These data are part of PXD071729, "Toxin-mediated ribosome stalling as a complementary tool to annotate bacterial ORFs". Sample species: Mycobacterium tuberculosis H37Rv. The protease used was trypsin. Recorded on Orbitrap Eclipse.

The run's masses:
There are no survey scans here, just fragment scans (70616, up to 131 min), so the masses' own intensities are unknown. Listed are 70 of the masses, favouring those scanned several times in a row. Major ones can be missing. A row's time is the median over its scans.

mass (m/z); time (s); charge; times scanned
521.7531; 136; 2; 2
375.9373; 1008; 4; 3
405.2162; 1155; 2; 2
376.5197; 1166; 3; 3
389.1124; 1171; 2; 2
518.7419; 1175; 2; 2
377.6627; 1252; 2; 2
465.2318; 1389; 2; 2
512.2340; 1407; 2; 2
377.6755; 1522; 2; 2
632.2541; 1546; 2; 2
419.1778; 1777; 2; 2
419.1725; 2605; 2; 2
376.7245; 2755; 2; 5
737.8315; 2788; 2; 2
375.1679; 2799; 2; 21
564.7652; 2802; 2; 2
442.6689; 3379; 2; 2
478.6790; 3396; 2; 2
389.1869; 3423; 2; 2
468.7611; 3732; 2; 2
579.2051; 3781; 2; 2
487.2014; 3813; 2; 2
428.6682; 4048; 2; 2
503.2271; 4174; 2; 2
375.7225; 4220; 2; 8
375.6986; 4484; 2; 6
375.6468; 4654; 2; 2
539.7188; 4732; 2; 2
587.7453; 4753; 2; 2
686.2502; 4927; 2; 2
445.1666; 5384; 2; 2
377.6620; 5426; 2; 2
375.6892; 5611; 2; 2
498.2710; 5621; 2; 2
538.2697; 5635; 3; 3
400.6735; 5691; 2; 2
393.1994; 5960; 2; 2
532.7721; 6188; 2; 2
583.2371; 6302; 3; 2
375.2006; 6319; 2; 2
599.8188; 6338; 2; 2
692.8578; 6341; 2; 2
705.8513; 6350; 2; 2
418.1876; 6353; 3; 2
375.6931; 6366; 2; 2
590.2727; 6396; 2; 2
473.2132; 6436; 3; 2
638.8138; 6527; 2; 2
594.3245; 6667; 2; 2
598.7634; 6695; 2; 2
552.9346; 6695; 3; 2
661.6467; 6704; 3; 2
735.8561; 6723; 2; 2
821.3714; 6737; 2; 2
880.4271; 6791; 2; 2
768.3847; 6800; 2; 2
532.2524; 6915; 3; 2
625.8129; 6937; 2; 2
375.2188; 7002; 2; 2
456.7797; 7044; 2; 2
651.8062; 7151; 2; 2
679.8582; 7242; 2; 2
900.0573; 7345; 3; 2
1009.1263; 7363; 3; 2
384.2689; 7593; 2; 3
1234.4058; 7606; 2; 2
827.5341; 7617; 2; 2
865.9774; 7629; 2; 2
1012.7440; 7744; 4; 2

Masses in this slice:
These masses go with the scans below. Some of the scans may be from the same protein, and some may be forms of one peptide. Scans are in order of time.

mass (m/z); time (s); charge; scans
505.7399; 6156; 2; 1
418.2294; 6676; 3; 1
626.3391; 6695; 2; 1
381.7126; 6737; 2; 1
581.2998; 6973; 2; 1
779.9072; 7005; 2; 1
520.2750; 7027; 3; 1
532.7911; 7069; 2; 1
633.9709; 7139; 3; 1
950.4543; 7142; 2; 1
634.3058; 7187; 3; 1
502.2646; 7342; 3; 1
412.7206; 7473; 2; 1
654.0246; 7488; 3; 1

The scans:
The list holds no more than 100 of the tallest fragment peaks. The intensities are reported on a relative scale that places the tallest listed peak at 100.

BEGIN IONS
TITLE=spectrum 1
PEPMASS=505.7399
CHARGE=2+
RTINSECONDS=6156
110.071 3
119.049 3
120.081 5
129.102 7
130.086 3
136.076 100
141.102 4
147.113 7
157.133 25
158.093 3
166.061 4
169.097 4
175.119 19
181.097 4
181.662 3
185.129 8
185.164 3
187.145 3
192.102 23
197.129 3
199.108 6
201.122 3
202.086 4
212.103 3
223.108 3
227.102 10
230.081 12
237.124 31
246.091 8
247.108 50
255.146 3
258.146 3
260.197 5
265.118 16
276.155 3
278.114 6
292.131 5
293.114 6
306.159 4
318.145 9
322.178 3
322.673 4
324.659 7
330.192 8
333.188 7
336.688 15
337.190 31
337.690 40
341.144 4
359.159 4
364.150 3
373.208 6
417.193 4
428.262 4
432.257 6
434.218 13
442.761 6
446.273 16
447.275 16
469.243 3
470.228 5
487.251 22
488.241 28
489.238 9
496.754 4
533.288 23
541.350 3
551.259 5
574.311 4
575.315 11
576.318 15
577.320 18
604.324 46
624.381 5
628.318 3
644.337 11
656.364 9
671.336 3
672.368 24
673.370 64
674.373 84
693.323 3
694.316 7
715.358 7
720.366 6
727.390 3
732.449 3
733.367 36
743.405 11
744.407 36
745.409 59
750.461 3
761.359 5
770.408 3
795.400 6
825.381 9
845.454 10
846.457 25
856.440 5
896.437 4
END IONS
Candidates, best first:
- GGYEAVQMR: 0.99
From: HTH-type transcriptional repressor KstR (kstR, P96856)
Matched peaks: 175.119: y1, 306.159: y2, 434.218: y3, 533.288: y4, 604.324: y5, 733.367: y6, 896.437: y7, 278.114: b3, 158.093: y1-NH3, 417.193: y3-NH3, 715.358: y6-H2O, 364.150: int(YEA), 136.076: imm(Y)
Likely also present: YTAPEISAR [z=2] - 265.118: b2, 333.188: y3, 446.273: y4, 575.315: y5, 672.368: y6, 743.405: y7

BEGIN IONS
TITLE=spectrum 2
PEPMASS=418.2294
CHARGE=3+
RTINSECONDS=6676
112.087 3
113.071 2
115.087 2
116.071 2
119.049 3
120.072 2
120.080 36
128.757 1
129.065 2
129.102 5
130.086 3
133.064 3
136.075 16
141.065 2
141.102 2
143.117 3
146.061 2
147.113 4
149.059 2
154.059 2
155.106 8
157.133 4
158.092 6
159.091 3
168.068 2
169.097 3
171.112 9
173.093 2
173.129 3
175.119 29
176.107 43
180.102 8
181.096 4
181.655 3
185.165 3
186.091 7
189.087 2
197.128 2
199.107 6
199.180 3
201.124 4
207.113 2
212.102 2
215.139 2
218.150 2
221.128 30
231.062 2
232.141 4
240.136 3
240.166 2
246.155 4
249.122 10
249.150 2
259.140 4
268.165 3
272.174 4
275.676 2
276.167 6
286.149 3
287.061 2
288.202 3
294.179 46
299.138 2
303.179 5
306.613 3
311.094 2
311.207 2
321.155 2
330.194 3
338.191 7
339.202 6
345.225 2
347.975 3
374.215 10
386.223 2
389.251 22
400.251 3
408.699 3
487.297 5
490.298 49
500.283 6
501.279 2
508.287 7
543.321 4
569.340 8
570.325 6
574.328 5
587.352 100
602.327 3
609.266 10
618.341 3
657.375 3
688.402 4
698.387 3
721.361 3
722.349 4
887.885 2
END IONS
Candidates, best first:
- APAVPVDDLAQR as its M+1 isotope: 0.90
From: DUF5593 domain-containing protein (A4S10_03817, A0A045KE21)
Matched peaks: 175.119: y1, 303.179: y2, 374.215: y3, 487.297: y4, 602.327: y5, 169.097: b2, 240.136: b3, 339.202: b4, 158.092: y1-NH3, 286.149: y2-NH3, 141.102: a2, 311.207: a4, 112.087: imm(R-NH3)

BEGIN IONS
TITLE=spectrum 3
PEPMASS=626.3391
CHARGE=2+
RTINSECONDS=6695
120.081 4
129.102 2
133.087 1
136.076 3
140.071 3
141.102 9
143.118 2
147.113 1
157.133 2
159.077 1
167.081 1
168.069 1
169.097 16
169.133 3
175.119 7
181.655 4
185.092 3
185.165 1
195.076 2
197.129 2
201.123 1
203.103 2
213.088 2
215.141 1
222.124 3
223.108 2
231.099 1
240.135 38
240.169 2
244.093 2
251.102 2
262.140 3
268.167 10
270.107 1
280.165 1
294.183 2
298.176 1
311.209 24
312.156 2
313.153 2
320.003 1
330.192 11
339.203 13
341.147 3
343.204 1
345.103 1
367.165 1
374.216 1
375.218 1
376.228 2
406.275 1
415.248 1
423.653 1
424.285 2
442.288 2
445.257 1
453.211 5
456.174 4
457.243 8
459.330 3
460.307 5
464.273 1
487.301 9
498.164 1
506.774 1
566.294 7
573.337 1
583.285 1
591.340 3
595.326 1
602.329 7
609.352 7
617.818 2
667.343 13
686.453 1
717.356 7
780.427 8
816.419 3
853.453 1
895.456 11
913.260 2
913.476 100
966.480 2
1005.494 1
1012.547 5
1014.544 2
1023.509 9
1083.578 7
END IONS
Candidates, best first:
- APAVPVDDLAQR: 0.99
From: DUF5593 domain-containing protein (A4S10_03817, A0A045KE21)
Matched peaks: 175.119: y1, 374.216: y3, 487.301: y4, 602.329: y5, 717.356: y6, 816.419: y7, 913.476: y8, 457.243: y8++, 1012.547: y9, 506.774: y9++, 1083.578: y10, 169.097: b2, 240.135: b3, 339.203: b4, 895.456: y8-H2O, 222.124: b3-H2O, 141.102: a2, 311.209: a4, 617.818: parent-NH3++, 169.133: int(VP-CO), 197.129: int(VP), 268.167: int(PAV), 312.156: int(PVD)
Likely also present: ETGADLTLYDR [z=2] - 231.099: b2, 453.211: y3, 566.294: y4, 667.343: y5, 780.427: y6, 1023.509: y9

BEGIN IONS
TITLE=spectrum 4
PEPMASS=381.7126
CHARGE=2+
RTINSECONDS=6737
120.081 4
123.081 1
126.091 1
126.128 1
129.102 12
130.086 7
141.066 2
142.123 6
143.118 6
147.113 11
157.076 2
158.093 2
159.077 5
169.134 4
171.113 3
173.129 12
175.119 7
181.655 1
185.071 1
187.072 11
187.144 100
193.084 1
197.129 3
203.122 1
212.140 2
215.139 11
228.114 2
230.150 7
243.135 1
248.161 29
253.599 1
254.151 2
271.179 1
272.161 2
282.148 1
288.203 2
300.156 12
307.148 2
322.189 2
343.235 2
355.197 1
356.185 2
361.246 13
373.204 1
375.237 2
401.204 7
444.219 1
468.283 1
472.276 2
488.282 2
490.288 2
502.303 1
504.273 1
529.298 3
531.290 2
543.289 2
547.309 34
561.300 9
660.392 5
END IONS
Candidates, best first:
- SLGESLR as its M+1 isotope: 0.75
- SIASIDR as its M+1 isotope: 0.10
From: Uncharacterized oxidoreductase Rv0945 (Rv0945, P9WGR7), if the peptide is right
Matched peaks (first sequence): 175.119: y1, 288.203: y2, 375.237: y3, 504.273: y4, 561.300: y5, 158.093: y1-NH3, 271.179: y2-NH3, 543.289: y5-H2O, 173.129: a2, 230.150: a3

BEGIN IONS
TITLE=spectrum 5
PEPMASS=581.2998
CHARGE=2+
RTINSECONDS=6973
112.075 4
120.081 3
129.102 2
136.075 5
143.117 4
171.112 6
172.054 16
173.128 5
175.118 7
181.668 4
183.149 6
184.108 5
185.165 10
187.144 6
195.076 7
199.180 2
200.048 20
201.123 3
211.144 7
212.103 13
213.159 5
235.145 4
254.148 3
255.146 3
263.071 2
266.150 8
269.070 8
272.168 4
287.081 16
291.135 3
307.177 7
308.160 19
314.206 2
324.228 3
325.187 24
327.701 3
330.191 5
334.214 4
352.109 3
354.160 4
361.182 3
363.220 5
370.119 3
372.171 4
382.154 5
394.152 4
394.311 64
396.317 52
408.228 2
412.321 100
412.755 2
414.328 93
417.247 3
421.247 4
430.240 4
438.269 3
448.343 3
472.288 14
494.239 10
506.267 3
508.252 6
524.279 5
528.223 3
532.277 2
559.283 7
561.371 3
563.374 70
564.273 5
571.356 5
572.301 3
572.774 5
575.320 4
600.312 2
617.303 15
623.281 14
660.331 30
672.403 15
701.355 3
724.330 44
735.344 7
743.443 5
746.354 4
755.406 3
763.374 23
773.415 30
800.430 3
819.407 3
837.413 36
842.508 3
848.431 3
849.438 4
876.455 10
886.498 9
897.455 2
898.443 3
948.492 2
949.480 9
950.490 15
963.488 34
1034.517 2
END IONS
Candidates, best first:
- NPLLTEAM[Oxidation]TR: 0.99
From: HTH-type transcriptional repressor KstR (kstR, P96856)
Matched peaks: 175.118: y1, 494.239: y4, 623.281: y5, 724.330: y6, 837.413: y7, 950.490: y8, 524.279: y9++, 212.103: b2, 325.187: b3, 438.269: b4, 430.240: y4-CH4SO, 559.283: y5-CH4SO, 660.331: y6-CH4SO, 773.415: y7-CH4SO, 819.407: y7-H2O, 886.498: y8-CH4SO, 195.076: b2-NH3, 307.177: b3-H2O, 308.160: b3-NH3, 421.247: b4-NH3, 184.108: a2, 324.228: int(PLL)

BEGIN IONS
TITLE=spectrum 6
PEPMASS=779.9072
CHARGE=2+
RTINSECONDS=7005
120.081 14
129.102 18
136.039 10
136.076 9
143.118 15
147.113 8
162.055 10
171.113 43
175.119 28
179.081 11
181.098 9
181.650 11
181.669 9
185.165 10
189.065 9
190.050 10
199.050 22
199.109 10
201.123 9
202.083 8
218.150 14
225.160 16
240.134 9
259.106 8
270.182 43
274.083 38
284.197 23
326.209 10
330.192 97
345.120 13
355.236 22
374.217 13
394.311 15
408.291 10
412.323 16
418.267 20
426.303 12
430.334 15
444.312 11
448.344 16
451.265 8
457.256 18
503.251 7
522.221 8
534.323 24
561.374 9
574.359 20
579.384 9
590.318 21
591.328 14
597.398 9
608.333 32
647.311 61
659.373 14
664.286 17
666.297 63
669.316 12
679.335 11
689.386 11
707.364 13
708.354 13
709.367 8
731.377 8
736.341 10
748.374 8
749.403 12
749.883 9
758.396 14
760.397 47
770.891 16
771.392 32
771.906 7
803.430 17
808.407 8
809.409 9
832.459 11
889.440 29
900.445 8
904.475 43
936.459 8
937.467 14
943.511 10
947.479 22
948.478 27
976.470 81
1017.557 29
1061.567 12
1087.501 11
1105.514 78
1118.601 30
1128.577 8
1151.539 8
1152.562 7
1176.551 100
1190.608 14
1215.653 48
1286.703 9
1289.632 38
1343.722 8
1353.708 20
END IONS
Candidates, best first:
- VAVLAESELGSEAQR: 0.99
From: HTH-type transcriptional repressor KstR (kstR, P96856)
Matched peaks: 175.119: y1, 374.217: y3, 647.311: y6, 760.397: y7, 889.440: y8, 976.470: y9, 1105.514: y10, 1176.551: y11, 1289.632: y12, 171.113: b2, 270.182: b3, 1087.501: y10-H2O, 143.118: a2, 771.392: parent-NH3++, 284.197: int(AVL), 355.236: int(AVLA)

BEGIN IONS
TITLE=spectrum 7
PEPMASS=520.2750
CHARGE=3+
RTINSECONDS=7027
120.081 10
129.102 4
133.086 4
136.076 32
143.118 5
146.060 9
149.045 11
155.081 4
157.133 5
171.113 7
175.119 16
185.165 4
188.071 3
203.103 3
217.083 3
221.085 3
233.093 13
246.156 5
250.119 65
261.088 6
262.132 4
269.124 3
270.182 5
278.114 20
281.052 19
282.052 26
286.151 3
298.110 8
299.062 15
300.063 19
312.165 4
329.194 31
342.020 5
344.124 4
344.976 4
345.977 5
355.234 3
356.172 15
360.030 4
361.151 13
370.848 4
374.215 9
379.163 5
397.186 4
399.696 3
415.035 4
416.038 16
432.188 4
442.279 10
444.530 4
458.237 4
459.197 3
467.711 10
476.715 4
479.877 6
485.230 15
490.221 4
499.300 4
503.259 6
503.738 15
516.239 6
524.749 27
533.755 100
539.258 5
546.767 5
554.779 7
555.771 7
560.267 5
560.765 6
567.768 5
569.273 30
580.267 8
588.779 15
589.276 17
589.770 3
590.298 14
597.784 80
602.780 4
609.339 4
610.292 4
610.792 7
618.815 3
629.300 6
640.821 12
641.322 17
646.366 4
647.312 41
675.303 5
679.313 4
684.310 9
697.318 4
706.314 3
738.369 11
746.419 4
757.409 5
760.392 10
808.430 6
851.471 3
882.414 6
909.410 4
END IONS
The same neutral mass as scan 6, in a different charge state and at about the same time. Shared peaks include scan 6's b2, b3, y1, y3, y6 and y7.
Candidates, best first:
- VAVLAESELGSEAQR: 0.90
From: HTH-type transcriptional repressor KstR (kstR, P96856)
Matched peaks: 175.119: y1, 374.215: y3, 503.259: y4, 590.298: y5, 647.312: y6, 760.392: y7, 588.779: y11++, 171.113: b2, 270.182: b3, 286.151: y2-NH3, 629.300: y6-H2O, 580.267: y11-NH3++, 143.118: a2, 589.276: y11++ isotope

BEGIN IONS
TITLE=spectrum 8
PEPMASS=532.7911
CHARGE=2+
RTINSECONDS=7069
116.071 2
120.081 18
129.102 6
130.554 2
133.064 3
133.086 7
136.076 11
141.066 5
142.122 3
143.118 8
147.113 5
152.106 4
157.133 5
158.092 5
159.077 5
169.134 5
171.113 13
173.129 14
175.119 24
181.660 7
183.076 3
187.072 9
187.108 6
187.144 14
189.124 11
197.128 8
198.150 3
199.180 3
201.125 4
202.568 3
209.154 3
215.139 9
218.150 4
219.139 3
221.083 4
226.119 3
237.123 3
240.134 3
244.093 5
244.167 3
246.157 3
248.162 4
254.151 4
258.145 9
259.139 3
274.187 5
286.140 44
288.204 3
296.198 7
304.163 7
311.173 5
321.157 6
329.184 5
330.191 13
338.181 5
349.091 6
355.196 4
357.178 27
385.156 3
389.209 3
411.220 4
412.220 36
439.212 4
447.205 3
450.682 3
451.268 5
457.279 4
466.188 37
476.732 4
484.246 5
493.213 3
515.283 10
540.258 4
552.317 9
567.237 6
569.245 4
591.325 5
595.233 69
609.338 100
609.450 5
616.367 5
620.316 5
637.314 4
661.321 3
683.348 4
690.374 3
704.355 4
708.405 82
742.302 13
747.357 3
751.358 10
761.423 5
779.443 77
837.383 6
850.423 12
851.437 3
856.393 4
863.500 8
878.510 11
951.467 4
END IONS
Candidates, best first:
- ADVAVGTLYR: 0.99
From: HTH-type transcriptional repressor KstR (kstR, P96856)
Matched peaks: 175.119: y1, 338.181: y2, 451.268: y3, 552.317: y4, 609.338: y5, 708.405: y6, 779.443: y7, 878.510: y8, 187.072: b2, 286.140: b3, 357.178: b4, 158.092: y1-NH3, 321.157: y2-NH3, 591.325: y5-H2O, 159.077: a2, 258.145: a3, 329.184: a4, 143.118: int(VA-CO), 171.113: int(VA), 136.076: imm(Y)
Likely also present: LTVMAHPPAAG [z=2] - 215.139: b2, 412.220: y5, 620.316: y7, 751.358: y8, 850.423: y9, 951.467: y10

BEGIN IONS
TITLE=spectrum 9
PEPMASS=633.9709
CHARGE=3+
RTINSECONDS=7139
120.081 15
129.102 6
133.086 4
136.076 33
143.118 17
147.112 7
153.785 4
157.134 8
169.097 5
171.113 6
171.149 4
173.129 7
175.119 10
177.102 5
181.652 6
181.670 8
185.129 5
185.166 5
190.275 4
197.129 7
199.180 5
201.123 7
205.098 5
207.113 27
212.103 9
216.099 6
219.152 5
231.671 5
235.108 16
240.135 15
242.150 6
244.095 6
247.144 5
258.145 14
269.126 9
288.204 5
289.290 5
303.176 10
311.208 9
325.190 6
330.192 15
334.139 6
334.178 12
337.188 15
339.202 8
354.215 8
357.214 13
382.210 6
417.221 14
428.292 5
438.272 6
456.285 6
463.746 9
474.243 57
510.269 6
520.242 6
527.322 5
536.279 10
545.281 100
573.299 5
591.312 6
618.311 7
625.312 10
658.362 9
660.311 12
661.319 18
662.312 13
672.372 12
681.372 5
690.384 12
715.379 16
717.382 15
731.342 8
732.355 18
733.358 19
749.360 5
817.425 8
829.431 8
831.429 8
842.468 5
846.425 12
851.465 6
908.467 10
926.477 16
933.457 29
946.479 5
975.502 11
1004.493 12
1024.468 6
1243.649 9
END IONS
Candidates, best first:
- AYVFADASAASEVDQVEK: 0.90
From: HTH-type transcriptional repressor KstR (kstR, P96856)
Matched peaks: 147.112: y1, 618.311: y5, 717.382: y6, 846.425: y7, 933.457: y8, 1004.493: y9, 235.108: b2, 334.178: b3, 129.102: y1-H2O, 258.145: y2-H2O, 357.214: y3-H2O, 207.113: a2, 334.139: int(FAD), 120.081: imm(F), 136.076: imm(Y)
Likely also present: VGTVVYAVADPNGIAGGGAGR [z=3] - 175.119: y1, 417.221: y5, 456.285: b5, 474.243: y6, 545.281: y7, 658.362: y8, 690.384: b7, 829.431: y10

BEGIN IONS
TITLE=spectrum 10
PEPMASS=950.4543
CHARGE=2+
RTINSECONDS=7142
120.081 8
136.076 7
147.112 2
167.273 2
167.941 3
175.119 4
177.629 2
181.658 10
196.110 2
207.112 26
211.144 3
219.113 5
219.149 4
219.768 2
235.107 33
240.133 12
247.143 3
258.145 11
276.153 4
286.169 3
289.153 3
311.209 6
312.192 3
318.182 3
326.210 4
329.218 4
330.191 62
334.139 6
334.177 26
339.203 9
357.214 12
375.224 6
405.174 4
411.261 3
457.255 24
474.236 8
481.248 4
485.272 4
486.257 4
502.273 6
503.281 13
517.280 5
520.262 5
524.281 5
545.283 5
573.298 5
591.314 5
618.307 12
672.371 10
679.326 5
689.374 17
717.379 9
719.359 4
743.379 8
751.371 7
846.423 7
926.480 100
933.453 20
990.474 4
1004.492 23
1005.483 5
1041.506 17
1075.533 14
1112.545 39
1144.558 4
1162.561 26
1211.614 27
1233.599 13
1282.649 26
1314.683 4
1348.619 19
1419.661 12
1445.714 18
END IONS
Same neutral mass as scan 9, at another charge and at about the same time. Recurring here: that scan's b2, b3, y1, y5, y6, y7, y8 and y9.
Candidates, best first:
- AYVFADASAASEVDQVEK: 0.99
From: HTH-type transcriptional repressor KstR (kstR, P96856)
Matched peaks: 147.112: y1, 276.153: y2, 375.224: y3, 503.281: y4, 618.307: y5, 717.379: y6, 846.423: y7, 933.453: y8, 1004.492: y9, 1075.533: y10, 1162.561: y11, 1233.599: y12, 1348.619: y13, 1419.661: y14, 235.107: b2, 334.177: b3, 481.248: b4, 258.145: y2-H2O, 357.214: y3-H2O, 485.272: y4-H2O, 486.257: y4-NH3, 1144.558: y11-H2O, 207.112: a2, 318.182: int(VFA), 334.139: int(FAD), 120.081: imm(F), 136.076: imm(Y)
Likely also present: VGTVVYAVADPNGIAGGGAGR [z=2] - 175.119: y1, 545.283: y7, 926.480: y11, 1041.506: y12, 1112.545: y13, 1211.614: y14, 1282.649: y15, 1445.714: y16

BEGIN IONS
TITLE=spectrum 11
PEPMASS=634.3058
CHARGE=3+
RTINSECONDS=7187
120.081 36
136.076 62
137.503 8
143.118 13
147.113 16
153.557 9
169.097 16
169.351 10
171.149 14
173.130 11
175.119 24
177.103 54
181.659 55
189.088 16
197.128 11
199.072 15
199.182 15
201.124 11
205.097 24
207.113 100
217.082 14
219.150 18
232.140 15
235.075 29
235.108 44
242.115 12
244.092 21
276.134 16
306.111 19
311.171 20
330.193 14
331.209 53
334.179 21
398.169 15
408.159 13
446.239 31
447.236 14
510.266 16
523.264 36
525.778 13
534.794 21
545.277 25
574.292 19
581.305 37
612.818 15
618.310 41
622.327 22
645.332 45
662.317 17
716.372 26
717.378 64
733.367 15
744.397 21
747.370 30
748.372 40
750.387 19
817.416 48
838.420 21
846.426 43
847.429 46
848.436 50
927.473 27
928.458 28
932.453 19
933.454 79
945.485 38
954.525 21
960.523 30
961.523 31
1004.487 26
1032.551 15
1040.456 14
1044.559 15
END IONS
Candidates, best first:
- AYVFADASAASEVDQVEK as its M+1 isotope: 0.90
From: HTH-type transcriptional repressor KstR (kstR, P96856)
Matched peaks: 147.113: y1, 618.310: y5, 717.378: y6, 846.426: y7, 933.454: y8, 1004.487: y9, 235.108: b2, 334.179: b3, 207.113: a2, 120.081: imm(F), 136.076: imm(Y), 847.429: y7 isotope, 848.436: y7 2nd isotope

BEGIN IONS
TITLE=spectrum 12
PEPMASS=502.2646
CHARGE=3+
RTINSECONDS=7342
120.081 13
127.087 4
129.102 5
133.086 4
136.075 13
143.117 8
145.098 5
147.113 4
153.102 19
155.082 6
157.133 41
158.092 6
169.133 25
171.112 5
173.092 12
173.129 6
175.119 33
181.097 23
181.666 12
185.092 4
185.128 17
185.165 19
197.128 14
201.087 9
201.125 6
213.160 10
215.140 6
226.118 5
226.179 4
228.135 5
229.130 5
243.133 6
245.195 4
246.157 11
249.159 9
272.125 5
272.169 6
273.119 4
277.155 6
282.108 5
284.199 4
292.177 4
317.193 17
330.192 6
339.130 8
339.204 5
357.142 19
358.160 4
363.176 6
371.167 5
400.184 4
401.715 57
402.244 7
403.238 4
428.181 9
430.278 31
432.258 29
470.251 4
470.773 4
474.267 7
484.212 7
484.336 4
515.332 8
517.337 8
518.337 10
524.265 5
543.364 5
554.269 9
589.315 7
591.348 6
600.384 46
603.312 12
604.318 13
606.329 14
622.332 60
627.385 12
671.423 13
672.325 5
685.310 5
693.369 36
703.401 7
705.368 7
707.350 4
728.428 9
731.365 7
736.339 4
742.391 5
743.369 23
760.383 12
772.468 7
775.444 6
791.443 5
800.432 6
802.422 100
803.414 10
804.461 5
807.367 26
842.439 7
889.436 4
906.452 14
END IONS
Candidates, best first:
- IATAESC[Carbamidomethyl]TAGLLAAR: 0.99
From: CinA-like protein (cinA, P9WPE3)
Matched peaks: 175.119: y1, 246.157: y2, 317.193: y3, 430.278: y4, 543.364: y5, 600.384: y6, 671.423: y7, 772.468: y8, 185.128: b2, 158.092: y1-NH3, 229.130: y2-NH3, 339.204: b4-H2O, 157.133: a2, 284.199: int(GLL)

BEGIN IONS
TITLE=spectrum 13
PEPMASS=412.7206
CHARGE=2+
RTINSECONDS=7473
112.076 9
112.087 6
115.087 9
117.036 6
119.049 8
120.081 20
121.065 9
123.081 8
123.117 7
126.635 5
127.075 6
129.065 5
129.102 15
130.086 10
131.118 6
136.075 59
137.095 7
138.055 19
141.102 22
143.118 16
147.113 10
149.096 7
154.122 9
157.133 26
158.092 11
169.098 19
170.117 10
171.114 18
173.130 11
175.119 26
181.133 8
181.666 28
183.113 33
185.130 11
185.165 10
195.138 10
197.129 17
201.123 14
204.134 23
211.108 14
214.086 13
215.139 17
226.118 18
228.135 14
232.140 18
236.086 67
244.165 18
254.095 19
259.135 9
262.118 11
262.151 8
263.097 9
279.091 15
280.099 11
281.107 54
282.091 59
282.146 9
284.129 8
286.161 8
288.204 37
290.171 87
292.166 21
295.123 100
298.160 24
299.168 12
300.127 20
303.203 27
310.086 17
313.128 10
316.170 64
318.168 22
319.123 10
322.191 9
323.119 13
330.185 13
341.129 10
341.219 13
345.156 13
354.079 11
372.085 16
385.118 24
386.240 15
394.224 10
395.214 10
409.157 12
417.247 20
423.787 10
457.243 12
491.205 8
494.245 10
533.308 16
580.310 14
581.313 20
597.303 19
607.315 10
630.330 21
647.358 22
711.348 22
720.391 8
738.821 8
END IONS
Candidates, best first:
- LNFM[Oxidation]VGK: 0.90
From: HTH-type transcriptional repressor KstR (kstR, P96856)
Matched peaks: 147.113: y1, 204.134: y2, 303.203: y3, 597.303: y5, 711.348: y6, 228.135: b2, 129.102: y1-H2O, 130.086: y1-NH3, 386.240: y4-CH4SO, 533.308: y5-CH4SO, 211.108: b2-NH3, 120.081: imm(F)

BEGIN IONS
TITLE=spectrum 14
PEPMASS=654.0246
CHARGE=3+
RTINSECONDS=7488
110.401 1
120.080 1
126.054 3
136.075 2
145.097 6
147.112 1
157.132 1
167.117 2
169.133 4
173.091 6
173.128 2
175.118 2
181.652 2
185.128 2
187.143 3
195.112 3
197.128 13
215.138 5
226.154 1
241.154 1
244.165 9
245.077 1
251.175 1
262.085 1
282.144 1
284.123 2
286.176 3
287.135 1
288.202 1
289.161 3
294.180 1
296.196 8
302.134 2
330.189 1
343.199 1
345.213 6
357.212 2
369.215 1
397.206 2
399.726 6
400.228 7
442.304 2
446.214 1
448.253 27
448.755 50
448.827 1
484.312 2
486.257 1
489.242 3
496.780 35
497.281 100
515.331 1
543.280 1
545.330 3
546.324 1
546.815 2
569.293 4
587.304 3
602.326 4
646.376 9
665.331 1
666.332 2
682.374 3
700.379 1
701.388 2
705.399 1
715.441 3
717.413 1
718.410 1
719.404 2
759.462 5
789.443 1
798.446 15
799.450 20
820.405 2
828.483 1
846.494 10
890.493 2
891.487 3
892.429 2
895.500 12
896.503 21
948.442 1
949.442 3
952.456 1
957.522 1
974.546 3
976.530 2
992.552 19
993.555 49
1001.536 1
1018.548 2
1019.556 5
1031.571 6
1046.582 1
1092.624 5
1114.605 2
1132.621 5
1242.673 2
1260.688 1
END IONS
Candidates, best first:
- TAIAETLQTGQSLTSITPK: 0.99
From: DUF5593 domain-containing protein (A4S10_03817, A0A045KE21)
Matched peaks: 147.112: y1, 244.165: y2, 345.213: y3, 545.330: y5, 646.376: y6, 759.462: y7, 846.494: y8, 974.546: y9, 1031.571: y10, 1132.621: y11, 1260.688: y12, 173.091: b2, 286.176: b3, 357.212: b4, 486.257: b5, 587.304: b6, 700.379: b7, 226.154: y2-H2O, 828.483: y8-H2O, 957.522: y9-NH3, 1114.605: y11-H2O, 1242.673: y12-H2O, 569.293: b6-H2O, 682.374: b7-H2O, 145.097: a2
Likely also present: LTVPPPVIAENR [z=2] - 175.118: y1, 215.138: b2, 289.161: y2, 489.242: y4, 602.326: y5, 701.388: y6, 798.446: y7, 895.500: y8, 992.552: y9

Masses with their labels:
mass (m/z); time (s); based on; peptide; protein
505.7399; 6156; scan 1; GGYEAVQMR; kstR
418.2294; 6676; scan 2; APAVPVDDLAQR as its M+1 isotope; DUF5593 domain-containing protein (A0A045KE21)
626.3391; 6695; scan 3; APAVPVDDLAQR; DUF5593 domain-containing protein (A0A045KE21)
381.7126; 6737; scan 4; SLGESLR as its M+1 isotope (uncertain); Rv0945, if the peptide is right
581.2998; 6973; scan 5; NPLLTEAM[Oxidation]TR; kstR
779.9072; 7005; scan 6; VAVLAESELGSEAQR; kstR
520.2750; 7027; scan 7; VAVLAESELGSEAQR; kstR
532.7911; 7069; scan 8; ADVAVGTLYR; kstR
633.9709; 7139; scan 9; AYVFADASAASEVDQVEK; kstR
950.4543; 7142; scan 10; AYVFADASAASEVDQVEK; kstR
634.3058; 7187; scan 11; AYVFADASAASEVDQVEK as its M+1 isotope; kstR
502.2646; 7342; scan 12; IATAESC[Carbamidomethyl]TAGLLAAR; cinA
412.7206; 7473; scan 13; LNFM[Oxidation]VGK; kstR
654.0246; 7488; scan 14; TAIAETLQTGQSLTSITPK; DUF5593 domain-containing protein (A0A045KE21)

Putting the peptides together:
- Scans 1, 5, 6, 7, 8, 9, 10, 11 and 13: 6 peptides of HTH-type transcriptional repressor KstR (kstR, P96856). These scans cover residues 22-36, 53-61, 67-76, 114-120 and 128-155 of its 220 residues.
- Scans 2, 3 and 14: 2 peptides of DUF5593 domain-containing protein (A4S10_03817, A0A045KE21). These scans cover residues 45-63 and 212-223 of its 345 residues.